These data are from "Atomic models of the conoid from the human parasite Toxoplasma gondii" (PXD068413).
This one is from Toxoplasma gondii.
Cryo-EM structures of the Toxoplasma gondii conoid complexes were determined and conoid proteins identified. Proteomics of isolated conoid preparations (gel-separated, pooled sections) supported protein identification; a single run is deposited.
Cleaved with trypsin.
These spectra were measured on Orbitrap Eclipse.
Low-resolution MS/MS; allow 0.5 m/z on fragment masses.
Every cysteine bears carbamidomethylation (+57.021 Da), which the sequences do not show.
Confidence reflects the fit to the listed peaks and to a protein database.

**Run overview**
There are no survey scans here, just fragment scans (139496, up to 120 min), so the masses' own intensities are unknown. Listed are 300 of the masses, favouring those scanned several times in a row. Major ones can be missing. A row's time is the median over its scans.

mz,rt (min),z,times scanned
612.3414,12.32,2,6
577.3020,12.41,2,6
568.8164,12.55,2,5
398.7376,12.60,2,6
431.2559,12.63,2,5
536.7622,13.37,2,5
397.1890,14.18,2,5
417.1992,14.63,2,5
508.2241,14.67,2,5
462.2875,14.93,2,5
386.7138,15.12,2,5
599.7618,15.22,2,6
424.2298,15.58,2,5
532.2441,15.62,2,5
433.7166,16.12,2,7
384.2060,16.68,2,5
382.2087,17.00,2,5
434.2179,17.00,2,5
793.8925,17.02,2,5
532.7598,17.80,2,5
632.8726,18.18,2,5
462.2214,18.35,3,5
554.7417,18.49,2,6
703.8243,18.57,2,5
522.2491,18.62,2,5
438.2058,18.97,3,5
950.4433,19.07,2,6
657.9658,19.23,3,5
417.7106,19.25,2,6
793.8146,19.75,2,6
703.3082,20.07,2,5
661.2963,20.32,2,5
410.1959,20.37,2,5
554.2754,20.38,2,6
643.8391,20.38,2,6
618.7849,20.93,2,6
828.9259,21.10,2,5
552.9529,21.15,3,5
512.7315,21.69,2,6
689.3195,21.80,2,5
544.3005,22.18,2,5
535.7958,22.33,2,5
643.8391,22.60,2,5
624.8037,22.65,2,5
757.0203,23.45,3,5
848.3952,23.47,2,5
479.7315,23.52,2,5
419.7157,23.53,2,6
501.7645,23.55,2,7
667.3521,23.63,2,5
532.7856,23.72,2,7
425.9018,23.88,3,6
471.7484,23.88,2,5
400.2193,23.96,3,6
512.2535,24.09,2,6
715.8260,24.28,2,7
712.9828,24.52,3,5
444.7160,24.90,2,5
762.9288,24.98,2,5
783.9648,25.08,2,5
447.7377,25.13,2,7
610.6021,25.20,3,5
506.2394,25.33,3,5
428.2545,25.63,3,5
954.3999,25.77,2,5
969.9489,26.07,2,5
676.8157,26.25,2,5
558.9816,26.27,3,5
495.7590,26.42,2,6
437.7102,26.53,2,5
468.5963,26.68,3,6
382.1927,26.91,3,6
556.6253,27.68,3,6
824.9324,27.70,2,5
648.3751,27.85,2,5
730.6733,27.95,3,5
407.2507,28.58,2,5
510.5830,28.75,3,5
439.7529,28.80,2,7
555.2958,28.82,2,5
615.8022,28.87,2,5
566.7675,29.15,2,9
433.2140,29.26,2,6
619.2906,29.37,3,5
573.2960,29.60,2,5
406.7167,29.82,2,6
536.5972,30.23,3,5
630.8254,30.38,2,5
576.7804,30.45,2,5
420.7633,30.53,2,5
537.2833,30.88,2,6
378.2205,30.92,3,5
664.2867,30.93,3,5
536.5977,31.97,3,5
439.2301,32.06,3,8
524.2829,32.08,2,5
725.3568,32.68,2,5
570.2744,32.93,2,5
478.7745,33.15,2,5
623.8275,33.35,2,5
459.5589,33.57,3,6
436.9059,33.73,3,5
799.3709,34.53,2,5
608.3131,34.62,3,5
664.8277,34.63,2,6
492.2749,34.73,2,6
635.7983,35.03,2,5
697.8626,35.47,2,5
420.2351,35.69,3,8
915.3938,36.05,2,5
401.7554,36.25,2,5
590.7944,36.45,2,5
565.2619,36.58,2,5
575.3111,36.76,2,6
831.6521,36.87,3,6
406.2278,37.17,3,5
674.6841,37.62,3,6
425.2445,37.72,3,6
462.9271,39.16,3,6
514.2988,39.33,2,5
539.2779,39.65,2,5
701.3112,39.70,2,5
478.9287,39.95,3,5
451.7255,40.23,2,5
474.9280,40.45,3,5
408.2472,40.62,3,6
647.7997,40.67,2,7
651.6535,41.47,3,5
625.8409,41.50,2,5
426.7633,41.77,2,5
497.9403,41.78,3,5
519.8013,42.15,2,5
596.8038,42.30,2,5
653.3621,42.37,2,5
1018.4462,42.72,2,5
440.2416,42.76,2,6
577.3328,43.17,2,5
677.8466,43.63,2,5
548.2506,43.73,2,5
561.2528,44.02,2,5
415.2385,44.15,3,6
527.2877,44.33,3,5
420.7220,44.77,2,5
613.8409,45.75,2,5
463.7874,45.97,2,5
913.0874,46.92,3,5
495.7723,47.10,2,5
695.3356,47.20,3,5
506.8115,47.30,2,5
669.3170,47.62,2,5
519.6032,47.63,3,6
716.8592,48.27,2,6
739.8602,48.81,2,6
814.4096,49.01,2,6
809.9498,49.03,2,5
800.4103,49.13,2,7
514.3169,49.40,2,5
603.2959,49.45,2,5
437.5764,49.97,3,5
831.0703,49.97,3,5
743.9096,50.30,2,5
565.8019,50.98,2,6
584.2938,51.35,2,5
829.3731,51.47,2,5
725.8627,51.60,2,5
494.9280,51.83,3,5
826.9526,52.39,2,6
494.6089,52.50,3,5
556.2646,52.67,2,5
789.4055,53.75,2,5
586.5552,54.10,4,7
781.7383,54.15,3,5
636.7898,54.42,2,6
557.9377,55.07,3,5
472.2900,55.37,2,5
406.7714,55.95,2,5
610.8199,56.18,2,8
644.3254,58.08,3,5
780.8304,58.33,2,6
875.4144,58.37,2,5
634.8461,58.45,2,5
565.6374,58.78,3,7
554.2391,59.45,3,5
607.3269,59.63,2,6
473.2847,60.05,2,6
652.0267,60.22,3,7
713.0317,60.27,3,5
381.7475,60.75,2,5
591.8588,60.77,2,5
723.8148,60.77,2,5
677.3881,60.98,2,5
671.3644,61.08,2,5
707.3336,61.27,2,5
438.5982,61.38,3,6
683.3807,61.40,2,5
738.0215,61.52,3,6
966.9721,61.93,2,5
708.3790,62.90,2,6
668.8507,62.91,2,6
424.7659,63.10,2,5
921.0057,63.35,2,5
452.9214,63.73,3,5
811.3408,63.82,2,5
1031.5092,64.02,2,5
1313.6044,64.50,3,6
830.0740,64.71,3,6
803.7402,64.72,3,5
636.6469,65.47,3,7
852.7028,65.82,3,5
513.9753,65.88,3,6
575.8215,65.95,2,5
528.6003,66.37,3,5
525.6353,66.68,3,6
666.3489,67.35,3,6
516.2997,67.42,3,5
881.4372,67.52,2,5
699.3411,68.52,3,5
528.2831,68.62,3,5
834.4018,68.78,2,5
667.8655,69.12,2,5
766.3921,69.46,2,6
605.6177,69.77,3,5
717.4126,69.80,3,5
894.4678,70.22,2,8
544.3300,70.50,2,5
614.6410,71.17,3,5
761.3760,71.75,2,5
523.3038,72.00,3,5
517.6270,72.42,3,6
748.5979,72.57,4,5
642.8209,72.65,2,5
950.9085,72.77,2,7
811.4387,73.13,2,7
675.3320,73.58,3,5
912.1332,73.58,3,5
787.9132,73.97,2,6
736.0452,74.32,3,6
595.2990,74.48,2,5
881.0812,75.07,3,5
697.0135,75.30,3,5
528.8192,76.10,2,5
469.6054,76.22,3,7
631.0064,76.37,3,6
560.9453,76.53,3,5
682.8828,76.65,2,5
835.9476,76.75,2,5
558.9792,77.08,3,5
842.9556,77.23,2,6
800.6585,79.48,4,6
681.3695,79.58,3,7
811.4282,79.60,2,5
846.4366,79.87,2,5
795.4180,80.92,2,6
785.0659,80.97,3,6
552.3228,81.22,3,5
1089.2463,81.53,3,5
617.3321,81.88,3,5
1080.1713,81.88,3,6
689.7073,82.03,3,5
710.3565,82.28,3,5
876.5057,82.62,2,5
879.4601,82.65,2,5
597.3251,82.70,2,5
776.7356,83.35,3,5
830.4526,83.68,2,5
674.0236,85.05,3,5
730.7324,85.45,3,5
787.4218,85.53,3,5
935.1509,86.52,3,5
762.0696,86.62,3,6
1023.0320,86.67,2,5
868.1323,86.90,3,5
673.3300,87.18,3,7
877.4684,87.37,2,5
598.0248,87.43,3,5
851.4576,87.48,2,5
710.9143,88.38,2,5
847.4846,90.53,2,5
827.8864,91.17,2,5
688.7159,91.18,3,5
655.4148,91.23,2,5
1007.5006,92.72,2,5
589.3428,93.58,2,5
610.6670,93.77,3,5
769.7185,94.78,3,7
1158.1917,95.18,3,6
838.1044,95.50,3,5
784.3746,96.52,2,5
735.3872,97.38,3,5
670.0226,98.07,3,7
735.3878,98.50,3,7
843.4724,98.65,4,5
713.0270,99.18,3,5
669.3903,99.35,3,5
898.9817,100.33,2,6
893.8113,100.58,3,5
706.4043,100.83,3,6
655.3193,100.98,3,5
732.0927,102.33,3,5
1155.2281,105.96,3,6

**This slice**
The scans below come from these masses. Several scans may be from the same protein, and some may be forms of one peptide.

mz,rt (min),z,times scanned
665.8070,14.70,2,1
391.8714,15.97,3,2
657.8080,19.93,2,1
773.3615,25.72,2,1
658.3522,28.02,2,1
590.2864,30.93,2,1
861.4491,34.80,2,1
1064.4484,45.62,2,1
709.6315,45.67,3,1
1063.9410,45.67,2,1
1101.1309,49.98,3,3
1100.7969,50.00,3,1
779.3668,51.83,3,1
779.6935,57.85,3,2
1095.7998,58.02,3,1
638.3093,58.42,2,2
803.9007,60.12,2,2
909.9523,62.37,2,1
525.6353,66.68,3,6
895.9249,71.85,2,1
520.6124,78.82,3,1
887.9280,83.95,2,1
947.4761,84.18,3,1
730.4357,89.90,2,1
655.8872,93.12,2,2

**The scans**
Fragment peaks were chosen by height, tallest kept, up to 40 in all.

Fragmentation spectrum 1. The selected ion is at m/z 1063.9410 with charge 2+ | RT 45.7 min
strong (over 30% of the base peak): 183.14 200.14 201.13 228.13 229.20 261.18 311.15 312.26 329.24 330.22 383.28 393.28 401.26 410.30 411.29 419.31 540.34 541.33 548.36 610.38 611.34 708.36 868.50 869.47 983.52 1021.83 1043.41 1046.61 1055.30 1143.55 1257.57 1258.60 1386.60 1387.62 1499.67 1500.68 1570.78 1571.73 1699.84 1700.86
Shortlist:
1. QVTVEALENCDCCEGTGGK 99%
Protein: DnaJ C terminal region domain-containing protein (TGME49_253650, S8GIX3)
Peak labels: 261.18 = y3, 419.31 = y5, 548.36 = y6, 708.36 = y7, 868.50 = y8, 983.52 = y9, 1143.55 = y10, 1257.57 = y11, 1386.60 = y12, 1499.67 = y13, 1570.78 = y14, 1699.84 = y15, 228.13 = b2, 329.24 = b3, 410.30 = b4-H2O, 411.29 = b4-NH3, 540.34 = b5-NH3, 610.38 = b6-H2O, 611.34 = b6-NH3, 200.14 = a2, 1055.30 = precursor-H2O²⁺, 869.47 = y8 iso1, 1258.60 = y11 iso1, 1387.62 = y12 iso1, 1500.68 = y13 iso1, 1571.73 = y14 iso1, 1700.86 = y15 iso1

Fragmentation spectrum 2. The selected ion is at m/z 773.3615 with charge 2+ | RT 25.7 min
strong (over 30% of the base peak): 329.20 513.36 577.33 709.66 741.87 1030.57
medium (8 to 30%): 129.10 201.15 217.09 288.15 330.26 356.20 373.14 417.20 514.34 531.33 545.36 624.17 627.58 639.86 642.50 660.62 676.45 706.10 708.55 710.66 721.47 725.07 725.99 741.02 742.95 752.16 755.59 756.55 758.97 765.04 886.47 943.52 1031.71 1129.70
Shortlist:
1. TDAEVSGDNLSQPGR 99%
Protein: Uncharacterized protein (TGME49_232080, S8GK56)
Peak labels: 329.20 = y3, 886.47 = y8, 943.52 = y9, 1030.57 = y10, 1129.70 = y11, 217.09 = b2, 288.15 = b3, 417.20 = b4, 1031.71 = y10 iso1

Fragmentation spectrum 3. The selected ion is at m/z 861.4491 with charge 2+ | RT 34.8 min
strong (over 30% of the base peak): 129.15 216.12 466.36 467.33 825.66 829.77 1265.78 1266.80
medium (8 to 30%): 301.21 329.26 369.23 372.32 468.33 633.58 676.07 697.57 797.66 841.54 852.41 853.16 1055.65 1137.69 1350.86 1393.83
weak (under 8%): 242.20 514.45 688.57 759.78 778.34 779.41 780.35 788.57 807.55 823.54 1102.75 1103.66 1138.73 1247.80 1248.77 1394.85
Shortlist: no confident match

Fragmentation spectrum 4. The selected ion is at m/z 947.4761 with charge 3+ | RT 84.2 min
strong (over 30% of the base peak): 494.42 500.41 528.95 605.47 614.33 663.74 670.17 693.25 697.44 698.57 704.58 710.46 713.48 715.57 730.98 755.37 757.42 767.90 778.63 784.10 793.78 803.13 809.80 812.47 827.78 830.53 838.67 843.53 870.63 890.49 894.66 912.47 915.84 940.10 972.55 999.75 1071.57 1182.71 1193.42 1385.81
Shortlist:
1. VPM(ox)IGEADAVGTSVLGQGAVEFSDPIHK 60%
2. another sequence or form 40%
Protein: Uncharacterized protein (TGME49_232080, S8GK56), if the peptide is right
Peak labels: 494.42 = y4, 843.53 = y7, 972.55 = y8, 1071.57 = y9, 757.42 = b16²⁺, 999.75 = b21²⁺ or b10

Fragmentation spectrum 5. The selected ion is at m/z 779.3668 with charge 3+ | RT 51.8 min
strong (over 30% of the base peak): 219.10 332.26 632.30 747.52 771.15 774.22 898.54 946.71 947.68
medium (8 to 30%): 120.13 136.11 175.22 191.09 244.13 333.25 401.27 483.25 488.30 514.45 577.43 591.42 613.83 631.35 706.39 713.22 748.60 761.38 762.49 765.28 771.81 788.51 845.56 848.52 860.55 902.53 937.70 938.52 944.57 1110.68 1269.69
Shortlist:
1. AFLLPSSTNGSGEESAHYSPER 90%
Protein: DnaJ C terminal region domain-containing protein (TGME49_253650, S8GIX3)
Peak labels: 175.22 = y1, 401.27 = y3, 488.30 = y4, 788.51 = y6, 946.71 = y18²⁺, 219.10 = b2, 332.26 = b3, 845.56 = y16-H2O²⁺, 937.70 = y18-H2O²⁺, 191.09 = a2, 514.45 = a5, 631.35 = y11²⁺ or b13²⁺, 120.13 = imm. F, 136.11 = imm. Y

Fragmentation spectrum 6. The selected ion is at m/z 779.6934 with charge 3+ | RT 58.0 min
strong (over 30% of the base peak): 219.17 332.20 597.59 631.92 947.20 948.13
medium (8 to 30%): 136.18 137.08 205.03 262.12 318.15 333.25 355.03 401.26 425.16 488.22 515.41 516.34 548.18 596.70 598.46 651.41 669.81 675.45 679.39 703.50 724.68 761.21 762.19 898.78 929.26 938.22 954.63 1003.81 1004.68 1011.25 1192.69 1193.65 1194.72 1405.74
Against scan 5, this peptide measures about 0.98 Da heavier. Recurring here: that scan's b2, b3, y3, y4 and y18²⁺.
Shortlist:
1. AFLLPSSTN(deam)GSGEESAHYSPER 70%
2. another sequence or form 30%
Protein: DnaJ C terminal region domain-containing protein (TGME49_253650, S8GIX3), if the peptide is right
Peak labels: 401.26 = y3, 488.22 = y4, 651.41 = y5, 1405.74 = y13, 703.50 = y13²⁺, 761.21 = y14²⁺, 898.78 = y17²⁺, 947.20 = y18²⁺, 1003.81 = y19²⁺, 219.17 = b2, 332.20 = b3, 136.18 = imm. Y

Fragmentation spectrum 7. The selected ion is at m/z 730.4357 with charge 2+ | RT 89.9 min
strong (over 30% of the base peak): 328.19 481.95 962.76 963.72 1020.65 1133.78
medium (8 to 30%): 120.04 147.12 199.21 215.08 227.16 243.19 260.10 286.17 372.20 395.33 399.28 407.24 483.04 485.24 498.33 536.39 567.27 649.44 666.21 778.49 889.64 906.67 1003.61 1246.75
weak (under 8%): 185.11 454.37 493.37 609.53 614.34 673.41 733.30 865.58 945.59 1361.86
Shortlist:
1. DGLLVPPIGGPVLGR 90%
Protein: Uncharacterized protein (TGME49_232080, S8GK56)
Peak labels: 328.19 = y7²⁺, 865.58 = y9, 962.76 = y10, 481.95 = y10²⁺, 673.41 = y14²⁺, 286.17 = b3, 399.28 = b4, 498.33 = b5, 215.08 = y2-NH3, 945.59 = y10-NH3, 567.27 = a6, 963.72 = y10 iso1

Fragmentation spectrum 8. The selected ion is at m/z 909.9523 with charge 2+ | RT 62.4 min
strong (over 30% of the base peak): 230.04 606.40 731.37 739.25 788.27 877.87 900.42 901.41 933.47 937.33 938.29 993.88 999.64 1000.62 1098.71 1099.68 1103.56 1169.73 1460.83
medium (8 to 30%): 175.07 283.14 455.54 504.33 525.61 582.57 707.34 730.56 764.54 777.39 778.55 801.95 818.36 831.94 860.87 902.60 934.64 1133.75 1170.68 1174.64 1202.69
Shortlist:
1. TQESGFAVGGPAAVGLSDR 99%
Protein: Uncharacterized protein (TGME49_232080, S8GK56)
Peak labels: 175.07 = y1, 788.27 = y8, 999.64 = y11, 1098.71 = y12, 1169.73 = y13, 1460.83 = y16, 731.37 = y16²⁺, 230.04 = b2, 901.41 = precursor-H2O²⁺, 1000.62 = y11 iso1, 1170.68 = y13 iso1

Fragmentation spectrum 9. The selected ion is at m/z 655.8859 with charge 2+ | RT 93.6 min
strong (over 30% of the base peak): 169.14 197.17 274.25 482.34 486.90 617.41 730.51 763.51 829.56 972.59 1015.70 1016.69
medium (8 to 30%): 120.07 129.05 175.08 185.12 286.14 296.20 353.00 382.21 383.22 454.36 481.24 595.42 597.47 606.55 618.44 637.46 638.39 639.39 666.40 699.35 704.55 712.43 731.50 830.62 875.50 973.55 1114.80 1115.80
Shortlist:
1. VPVWVLPFPTR 99%
Protein: Uncharacterized protein (TGME49_232080, S8GK56)
Peak labels: 175.08 = y1, 617.41 = y5, 730.51 = y6, 829.56 = y7, 1015.70 = y8, 1114.80 = y9, 606.55 = y10²⁺, 197.17 = b2, 296.20 = b3, 482.34 = b4, 712.43 = y6-H2O, 597.47 = y10-H2O²⁺, 169.14 = a2, 454.36 = a4, 120.07 = imm. F, 618.44 = y5 iso1, 731.50 = y6 iso1, 830.62 = y7 iso1, 1016.69 = y8 iso1, 1115.80 = y9 iso1

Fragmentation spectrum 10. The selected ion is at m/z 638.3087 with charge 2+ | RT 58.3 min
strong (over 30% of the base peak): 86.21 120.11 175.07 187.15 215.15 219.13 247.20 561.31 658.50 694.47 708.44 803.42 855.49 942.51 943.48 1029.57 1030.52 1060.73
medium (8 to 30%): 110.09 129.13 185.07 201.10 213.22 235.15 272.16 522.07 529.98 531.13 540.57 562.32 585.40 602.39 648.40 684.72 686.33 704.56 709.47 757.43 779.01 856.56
Shortlist:
1. VFSSFFGGSNAR 99%
Protein: DnaJ C terminal region domain-containing protein (TGME49_253650, S8GIX3)
Peak labels: 175.07 = y1, 561.31 = y6, 708.44 = y7, 855.49 = y8, 942.51 = y9, 1029.57 = y10, 247.20 = b2, 272.16 = y6-H2O²⁺, 219.13 = a2, 120.11 = imm. F, 562.32 = y6 iso1, 709.47 = y7 iso1, 856.56 = y8 iso1

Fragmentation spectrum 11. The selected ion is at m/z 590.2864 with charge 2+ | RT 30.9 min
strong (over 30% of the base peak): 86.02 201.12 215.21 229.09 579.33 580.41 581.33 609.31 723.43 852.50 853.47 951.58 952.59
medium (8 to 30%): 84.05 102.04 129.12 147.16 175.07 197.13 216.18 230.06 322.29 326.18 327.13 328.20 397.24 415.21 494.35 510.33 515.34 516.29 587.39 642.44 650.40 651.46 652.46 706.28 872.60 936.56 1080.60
Shortlist:
1. VEVENDTAFR 99%
Protein: DnaJ C terminal region domain-containing protein (TGME49_253650, S8GIX3)
Peak labels: 175.07 = y1, 322.29 = y2, 494.35 = y4, 609.31 = y5, 723.43 = y6, 852.50 = y7, 951.58 = y8, 1080.60 = y9, 229.09 = b2, 328.20 = b3, 201.12 = a2, 853.47 = y7 iso1, 952.59 = y8 iso1

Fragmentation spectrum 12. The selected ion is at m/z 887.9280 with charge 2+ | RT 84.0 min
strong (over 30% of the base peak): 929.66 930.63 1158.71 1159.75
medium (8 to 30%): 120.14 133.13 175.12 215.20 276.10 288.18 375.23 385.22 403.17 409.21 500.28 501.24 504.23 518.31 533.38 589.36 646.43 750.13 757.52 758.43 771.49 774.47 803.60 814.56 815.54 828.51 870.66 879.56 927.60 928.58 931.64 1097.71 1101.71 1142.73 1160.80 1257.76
Shortlist:
1. ELCDVGGDPSVLNMLR 99%
Protein: DnaJ C terminal region domain-containing protein (TGME49_253650, S8GIX3)
Peak labels: 175.12 = y1, 288.18 = y2, 533.38 = y4, 646.43 = y5, 929.66 = y8, 1101.71 = y10, 1158.71 = y11, 1257.76 = y12, 403.17 = b3, 518.31 = b4, 815.54 = y7-NH3, 385.22 = b3-H2O, 500.28 = b4-H2O, 828.51 = b8-H2O, 215.20 = a2, 375.23 = a3, 589.36 = a5, 814.56 = y7-H2O or y15-H2O²⁺, 930.63 = y8 iso1, 1159.75 = y11 iso1

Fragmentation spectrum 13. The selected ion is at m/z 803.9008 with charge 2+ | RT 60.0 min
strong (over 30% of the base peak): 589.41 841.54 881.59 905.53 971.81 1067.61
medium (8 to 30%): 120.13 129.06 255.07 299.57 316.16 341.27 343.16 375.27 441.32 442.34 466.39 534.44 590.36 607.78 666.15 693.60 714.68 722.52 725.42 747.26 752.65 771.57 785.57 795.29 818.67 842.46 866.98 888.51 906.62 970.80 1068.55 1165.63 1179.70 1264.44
Shortlist:
1. TLQVM(ox)IPAGVSDGM(ox)R 90%
Protein: DnaJ C terminal region domain-containing protein (TGME49_253650, S8GIX3)
Peak labels: 905.53 = y9, 1165.63 = y11, 1264.44 = y12, 343.16 = b3, 589.41 = b5, 888.51 = y9-NH3, 771.57 = a7, 795.29 = precursor-H2O²⁺, 906.62 = y9 iso1

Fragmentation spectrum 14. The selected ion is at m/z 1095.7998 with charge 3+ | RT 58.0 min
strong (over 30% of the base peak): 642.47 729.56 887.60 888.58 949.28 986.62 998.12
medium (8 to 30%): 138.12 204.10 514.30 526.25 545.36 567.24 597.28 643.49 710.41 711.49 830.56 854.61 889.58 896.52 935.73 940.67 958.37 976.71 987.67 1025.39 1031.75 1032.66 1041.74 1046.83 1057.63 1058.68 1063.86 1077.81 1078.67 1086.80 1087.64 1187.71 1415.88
Shortlist:
1. DADSHALGEEDDENDQQNDEAVGTSPPGLMK at M+1 90%
Protein: DnaJ C terminal region domain-containing protein (TGME49_253650, S8GIX3)
Peak labels: 545.36 = y5, 642.47 = y6, 729.56 = y7, 830.56 = y8, 887.60 = y9, 986.62 = y10, 1057.63 = y11, 1415.88 = y14, 526.25 = b5, 597.28 = b6, 710.41 = b7, 896.52 = b9, 1025.39 = b10, 935.73 = b17²⁺, 643.49 = y6 iso1, 888.58 = y9 iso1, 987.67 = y10 iso1

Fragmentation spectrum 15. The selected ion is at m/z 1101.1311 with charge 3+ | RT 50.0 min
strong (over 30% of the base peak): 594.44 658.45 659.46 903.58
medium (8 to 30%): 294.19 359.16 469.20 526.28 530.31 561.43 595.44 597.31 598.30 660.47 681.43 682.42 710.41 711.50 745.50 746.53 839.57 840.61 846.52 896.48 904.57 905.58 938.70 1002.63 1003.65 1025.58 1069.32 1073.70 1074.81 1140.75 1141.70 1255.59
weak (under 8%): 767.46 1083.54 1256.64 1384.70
Shortlist:
1. DADSHALGEEDDENDQQNDEAVGTSPPGLM(ox)K at M+1 98%
Protein: DnaJ C terminal region domain-containing protein (TGME49_253650, S8GIX3)
Peak labels: 294.19 = y2, 561.43 = y5, 658.45 = y6, 745.50 = y7, 846.52 = y8, 903.58 = y9, 1002.63 = y10, 1073.70 = y11, 526.28 = b5, 597.31 = b6, 710.41 = b7, 767.46 = b8, 896.48 = b9, 1025.58 = b10, 1255.59 = b12, 1384.70 = b13, 598.30 = b6 iso1, 659.46 = y6 iso1, 711.50 = b7 iso1, 746.53 = y7 iso1, 904.57 = y9 iso1, 1003.65 = y10 iso1, 1074.81 = y11 iso1, 1256.64 = b12 iso1

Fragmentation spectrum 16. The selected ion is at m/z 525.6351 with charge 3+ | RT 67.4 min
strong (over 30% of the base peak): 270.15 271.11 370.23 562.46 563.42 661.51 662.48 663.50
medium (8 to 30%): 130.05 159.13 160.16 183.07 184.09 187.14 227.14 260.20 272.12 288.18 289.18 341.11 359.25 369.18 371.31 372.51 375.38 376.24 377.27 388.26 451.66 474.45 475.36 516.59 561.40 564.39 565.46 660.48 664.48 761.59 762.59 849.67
Shortlist: unidentified

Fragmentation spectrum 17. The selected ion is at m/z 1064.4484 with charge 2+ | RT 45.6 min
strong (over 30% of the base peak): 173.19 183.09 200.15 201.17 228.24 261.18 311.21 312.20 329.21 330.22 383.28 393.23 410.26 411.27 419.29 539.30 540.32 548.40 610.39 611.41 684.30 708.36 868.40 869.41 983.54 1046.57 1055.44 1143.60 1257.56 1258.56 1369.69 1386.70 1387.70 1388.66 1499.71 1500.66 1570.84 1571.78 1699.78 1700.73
Shortlist:
1. QVTVEALENCDCCEGTGGK at M+1 99%
Protein: DnaJ C terminal region domain-containing protein (TGME49_253650, S8GIX3)
Peak labels: 261.18 = y3, 419.29 = y5, 548.40 = y6, 708.36 = y7, 868.40 = y8, 983.54 = y9, 1143.60 = y10, 1257.56 = y11, 1386.70 = y12, 1499.71 = y13, 1570.84 = y14, 1699.78 = y15, 228.24 = b2, 329.21 = b3, 311.21 = b3-H2O, 312.20 = b3-NH3, 411.27 = b4-NH3, 540.32 = b5-NH3, 610.39 = b6-H2O, 200.15 = a2, 869.41 = y8 iso1, 1258.56 = y11 iso1, 1387.70 = y12 iso1, 1500.66 = y13 iso1, 1571.78 = y14 iso1, 1700.73 = y15 iso1

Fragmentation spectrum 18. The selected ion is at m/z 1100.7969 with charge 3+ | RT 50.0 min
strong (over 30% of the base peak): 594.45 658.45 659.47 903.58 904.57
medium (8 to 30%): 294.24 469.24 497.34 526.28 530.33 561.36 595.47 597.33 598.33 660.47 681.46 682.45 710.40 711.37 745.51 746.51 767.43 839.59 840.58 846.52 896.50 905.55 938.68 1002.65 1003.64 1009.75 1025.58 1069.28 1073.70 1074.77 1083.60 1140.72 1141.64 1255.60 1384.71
Shortlist:
1. DADSHALGEEDDENDQQNDEAVGTSPPGLM(ox)K 99%
Protein: DnaJ C terminal region domain-containing protein (TGME49_253650, S8GIX3)
Peak labels: 294.24 = y2, 561.36 = y5, 658.45 = y6, 745.51 = y7, 846.52 = y8, 903.58 = y9, 1002.65 = y10, 1073.70 = y11, 526.28 = b5, 597.33 = b6, 710.40 = b7, 767.43 = b8, 896.50 = b9, 1025.58 = b10, 1255.60 = b12, 1384.71 = b13, 598.33 = b6 iso1, 659.47 = y6 iso1, 711.37 = b7 iso1, 746.51 = y7 iso1, 904.57 = y9 iso1, 1003.64 = y10 iso1, 1074.77 = y11 iso1

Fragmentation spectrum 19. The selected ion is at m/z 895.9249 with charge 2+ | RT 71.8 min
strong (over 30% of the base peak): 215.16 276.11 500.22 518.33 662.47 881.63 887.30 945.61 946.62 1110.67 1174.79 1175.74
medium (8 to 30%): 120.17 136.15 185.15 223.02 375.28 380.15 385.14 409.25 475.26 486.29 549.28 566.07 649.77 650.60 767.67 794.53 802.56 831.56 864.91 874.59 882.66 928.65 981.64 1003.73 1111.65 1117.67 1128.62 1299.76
Relative to scan 12, the neutral mass is about 15.99 Da heavier. Recurring here: scan 12's b4. Moved by the same mass: scan 12's y4 to 549.28, y5 to 662.47, y8 to 945.61, y10 to 1117.67, y11 to 1174.79.
Shortlist:
1. ELCDVGGDPSVLNM(ox)LR 90%
Protein: DnaJ C terminal region domain-containing protein (TGME49_253650, S8GIX3)
Peak labels: 549.28 = y4, 662.47 = y5, 945.61 = y8, 1117.67 = y10, 1174.79 = y11, 518.33 = b4, 928.65 = y8-NH3, 385.14 = b3-H2O, 500.22 = b4-H2O, 215.16 = a2, 375.28 = a3, 831.56 = y7-NH3 or y15²⁺, 887.30 = precursor-H2O²⁺, 946.62 = y8 iso1, 1175.74 = y11 iso1

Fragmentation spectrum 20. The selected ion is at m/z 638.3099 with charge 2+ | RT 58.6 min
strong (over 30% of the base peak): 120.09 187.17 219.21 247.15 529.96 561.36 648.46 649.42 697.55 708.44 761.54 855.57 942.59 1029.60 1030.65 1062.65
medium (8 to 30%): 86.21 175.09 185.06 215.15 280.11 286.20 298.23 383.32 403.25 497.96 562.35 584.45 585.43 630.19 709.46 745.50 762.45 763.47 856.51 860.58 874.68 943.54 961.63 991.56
Same precursor as scan 10 and at about the same time. Recurring here: that scan's b2, y1, y6, y7, y8, y9 and y10.
Shortlist:
1. VFSSFFGGSNAR 99%
Protein: DnaJ C terminal region domain-containing protein (TGME49_253650, S8GIX3)
Peak labels: 175.09 = y1, 561.36 = y6, 708.44 = y7, 855.57 = y8, 942.59 = y9, 1029.60 = y10, 247.15 = b2, 403.25 = b4-H2O, 219.21 = a2, 120.09 = imm. F, 562.35 = y6 iso1, 709.46 = y7 iso1, 856.51 = y8 iso1, 943.54 = y9 iso1

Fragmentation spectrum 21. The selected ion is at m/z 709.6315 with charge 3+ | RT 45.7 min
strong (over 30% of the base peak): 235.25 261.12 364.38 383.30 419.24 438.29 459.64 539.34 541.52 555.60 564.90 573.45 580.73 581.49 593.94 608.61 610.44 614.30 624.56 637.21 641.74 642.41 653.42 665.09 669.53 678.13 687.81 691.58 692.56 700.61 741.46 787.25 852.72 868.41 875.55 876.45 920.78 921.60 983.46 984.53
Same neutral mass as scan 1, at another charge and at about the same time. Shared peaks include scan 1's y3, y5, y8 and y9.
Shortlist:
1. QVTVEALENCDCCEGTGGK 90%
Protein: DnaJ C terminal region domain-containing protein (TGME49_253650, S8GIX3)
Peak labels: 261.12 = y3, 419.24 = y5, 868.41 = y8, 983.46 = y9, 741.46 = b7

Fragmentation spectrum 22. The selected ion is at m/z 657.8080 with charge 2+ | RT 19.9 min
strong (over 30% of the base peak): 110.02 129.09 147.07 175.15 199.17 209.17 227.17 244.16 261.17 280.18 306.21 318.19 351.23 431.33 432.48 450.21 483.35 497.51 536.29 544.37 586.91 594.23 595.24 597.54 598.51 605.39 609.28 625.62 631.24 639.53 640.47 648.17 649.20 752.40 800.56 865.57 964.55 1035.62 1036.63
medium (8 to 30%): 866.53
Shortlist:
1. AAHAVLTDDDMR 99%
Protein: DnaJ C terminal region domain-containing protein (TGME49_253650, S8GIX3)
Peak labels: 175.15 = y1, 306.21 = y2, 536.29 = y4, 752.40 = y6, 865.57 = y7, 964.55 = y8, 1035.62 = y9, 586.91 = y10²⁺, 280.18 = b3, 351.23 = b4, 450.21 = b5, 649.20 = precursor-H2O²⁺, 110.02 = imm. H, 866.53 = y7 iso1, 1036.63 = y9 iso1

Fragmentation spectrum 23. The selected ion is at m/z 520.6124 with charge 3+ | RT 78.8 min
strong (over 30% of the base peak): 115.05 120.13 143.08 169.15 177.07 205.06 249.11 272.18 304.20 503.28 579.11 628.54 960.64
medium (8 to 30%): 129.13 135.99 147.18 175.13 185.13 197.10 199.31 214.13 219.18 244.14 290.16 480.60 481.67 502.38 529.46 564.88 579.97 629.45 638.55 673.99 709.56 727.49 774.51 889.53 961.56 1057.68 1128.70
Shortlist:
1. AAAAFASTFLDHLPK 99%
Protein: Uncharacterized protein (TGME49_232080, S8GK56)
Peak labels: 147.18 = y1, 244.14 = y2, 1057.68 = y9, 529.46 = y9²⁺, 1128.70 = y10, 564.88 = y10²⁺, 638.55 = y11²⁺, 673.99 = y12²⁺, 709.56 = y13²⁺, 143.08 = b2, 214.13 = b3, 503.28 = b6, 129.13 = y1-H2O, 197.10 = b3-NH3, 115.05 = a2, 120.13 = imm. F

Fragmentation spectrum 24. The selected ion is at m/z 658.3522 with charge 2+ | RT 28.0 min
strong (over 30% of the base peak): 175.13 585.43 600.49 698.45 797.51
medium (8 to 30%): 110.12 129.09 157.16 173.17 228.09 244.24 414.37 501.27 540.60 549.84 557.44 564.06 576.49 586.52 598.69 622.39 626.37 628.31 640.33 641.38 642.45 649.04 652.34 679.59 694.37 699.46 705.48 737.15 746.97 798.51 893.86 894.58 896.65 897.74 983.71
Shortlist:
1. SSASSVVIPGQQR 99%
Protein: Uncharacterized protein (TGME49_232080, S8GK56)
Peak labels: 585.43 = y5, 698.45 = y6, 797.51 = y7, 896.65 = y8, 983.71 = y9, 228.09 = b3-H2O, 501.27 = b6-H2O, 157.16 = b2-H2O or y1-H2O, 175.13 = y1 or b2, 586.52 = y5 iso1, 699.46 = y6 iso1, 798.51 = y7 iso1, 897.74 = y8 iso1

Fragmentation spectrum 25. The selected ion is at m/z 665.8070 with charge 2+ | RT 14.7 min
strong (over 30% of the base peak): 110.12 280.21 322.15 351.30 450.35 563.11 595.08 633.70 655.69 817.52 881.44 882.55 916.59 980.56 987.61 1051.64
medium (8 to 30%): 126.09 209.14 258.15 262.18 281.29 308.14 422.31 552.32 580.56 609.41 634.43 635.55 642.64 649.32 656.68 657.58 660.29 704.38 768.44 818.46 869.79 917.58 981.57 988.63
Relative to scan 22, this peptide measures about 16.00 Da heavier. The peaks in common include that scan's b3, b4 and b5. Moved by the same mass: scan 22's y2 to 322.15, y4 to 552.32, y6 to 768.44, y7 to 881.44, y8 to 980.56.
Shortlist:
1. AAHAVLTDDDM(ox)R 99%
Protein: DnaJ C terminal region domain-containing protein (TGME49_253650, S8GIX3)
Peak labels: 322.15 = y2, 552.32 = y4, 768.44 = y6, 881.44 = y7, 980.56 = y8, 1051.64 = y9, 595.08 = y10²⁺, 280.21 = b3, 351.30 = b4, 450.35 = b5, 649.32 = y5-H2O, 262.18 = b3-H2O, 422.31 = a5, 110.12 = imm. H, 882.55 = y7 iso1, 981.57 = y8 iso1

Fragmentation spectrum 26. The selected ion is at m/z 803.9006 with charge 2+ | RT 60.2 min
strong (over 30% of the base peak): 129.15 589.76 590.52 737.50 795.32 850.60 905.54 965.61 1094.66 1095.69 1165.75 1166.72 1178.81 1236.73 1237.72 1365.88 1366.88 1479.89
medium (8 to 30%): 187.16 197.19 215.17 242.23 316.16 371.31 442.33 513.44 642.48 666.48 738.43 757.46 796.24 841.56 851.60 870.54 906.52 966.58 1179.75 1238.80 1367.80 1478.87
Shortlist:
1. TLQVM(ox)IPAGVSDGM(ox)R 90%
Protein: DnaJ C terminal region domain-containing protein (TGME49_253650, S8GIX3)
Peak labels: 737.50 = y7, 905.54 = y9, 1165.75 = y11, 215.17 = b2, 442.33 = b4, 870.54 = b8, 197.19 = b2-H2O, 187.16 = a2, 795.32 = precursor-H2O²⁺, 906.52 = y9 iso1

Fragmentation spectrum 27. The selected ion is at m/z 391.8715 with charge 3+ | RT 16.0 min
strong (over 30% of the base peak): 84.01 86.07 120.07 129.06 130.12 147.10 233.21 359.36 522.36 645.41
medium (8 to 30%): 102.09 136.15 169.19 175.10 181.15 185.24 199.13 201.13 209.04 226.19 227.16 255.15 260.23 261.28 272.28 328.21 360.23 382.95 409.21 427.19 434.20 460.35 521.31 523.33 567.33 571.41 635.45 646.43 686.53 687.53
Shortlist:
1. EDDKPETVIK 90%
Peak labels: 147.10 = y1, 260.23 = y2, 359.36 = y3, 460.35 = y4, 686.53 = y6, 129.06 = y1-H2O, 571.41 = y5-H2O, 102.09 = a1, 86.07 = imm. L/I, 687.53 = y6 iso1

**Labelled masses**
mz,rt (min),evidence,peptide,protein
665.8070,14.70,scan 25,AAHAVLTDDDM(ox)R,DnaJ C terminal region domain-containing protein (S8GIX3)
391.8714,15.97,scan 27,EDDKPETVIK,-
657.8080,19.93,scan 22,AAHAVLTDDDMR,DnaJ C terminal region domain-containing protein (S8GIX3)
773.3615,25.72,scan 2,TDAEVSGDNLSQPGR,Uncharacterized protein (S8GK56)
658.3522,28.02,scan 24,SSASSVVIPGQQR,Uncharacterized protein (S8GK56)
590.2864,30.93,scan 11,VEVENDTAFR,DnaJ C terminal region domain-containing protein (S8GIX3)
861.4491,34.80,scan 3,unassigned,-
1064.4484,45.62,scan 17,QVTVEALENCDCCEGTGGK at M+1,DnaJ C terminal region domain-containing protein (S8GIX3)
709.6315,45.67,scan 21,QVTVEALENCDCCEGTGGK,DnaJ C terminal region domain-containing protein (S8GIX3)
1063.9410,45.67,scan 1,QVTVEALENCDCCEGTGGK,DnaJ C terminal region domain-containing protein (S8GIX3)
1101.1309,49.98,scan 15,DADSHALGEEDDENDQQNDEAVGTSPPGLM(ox)K at M+1,DnaJ C terminal region domain-containing protein (S8GIX3)
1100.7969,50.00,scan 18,DADSHALGEEDDENDQQNDEAVGTSPPGLM(ox)K,DnaJ C terminal region domain-containing protein (S8GIX3)
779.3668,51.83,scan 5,AFLLPSSTNGSGEESAHYSPER,DnaJ C terminal region domain-containing protein (S8GIX3)
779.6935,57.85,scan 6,AFLLPSSTN(deam)GSGEESAHYSPER (uncertain),"DnaJ C terminal region domain-containing protein (S8GIX3), if the peptide is right"
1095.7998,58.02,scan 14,DADSHALGEEDDENDQQNDEAVGTSPPGLMK at M+1,DnaJ C terminal region domain-containing protein (S8GIX3)
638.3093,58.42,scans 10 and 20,VFSSFFGGSNAR,DnaJ C terminal region domain-containing protein (S8GIX3)
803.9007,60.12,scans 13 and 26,TLQVM(ox)IPAGVSDGM(ox)R,DnaJ C terminal region domain-containing protein (S8GIX3)
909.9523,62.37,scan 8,TQESGFAVGGPAAVGLSDR,Uncharacterized protein (S8GK56)
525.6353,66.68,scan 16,unassigned,-
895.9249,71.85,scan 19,ELCDVGGDPSVLNM(ox)LR,DnaJ C terminal region domain-containing protein (S8GIX3)
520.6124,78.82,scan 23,AAAAFASTFLDHLPK,Uncharacterized protein (S8GK56)
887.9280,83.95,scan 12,ELCDVGGDPSVLNMLR,DnaJ C terminal region domain-containing protein (S8GIX3)
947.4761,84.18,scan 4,VPM(ox)IGEADAVGTSVLGQGAVEFSDPIHK (uncertain),"Uncharacterized protein (S8GK56), if the peptide is right"
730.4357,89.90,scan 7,DGLLVPPIGGPVLGR,Uncharacterized protein (S8GK56)
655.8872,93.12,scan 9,VPVWVLPFPTR,Uncharacterized protein (S8GK56)

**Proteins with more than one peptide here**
- Scans 1, 5, 10, 11, 12, 13, 14, 15, 17, 18, 19, 20, 21, 22, 25 and 26: 8 peptides of DnaJ C terminal region domain-containing protein (TGME49_253650, S8GIX3). These scans cover residues 337-364, 380-401, 406-448, 481-499, 561-575 and 598-607 of its 712 residues. Scan 6 may belong here too.
- Scans 2, 7, 8, 9, 23 and 24: 6 peptides of Uncharacterized protein (TGME49_232080, S8GK56). These scans cover residues 4985-4999, 5026-5036, 5189-5203, 5334-5348, 6555-6573 and 7053-7065 of its 10329 residues. Scan 4 may belong here too.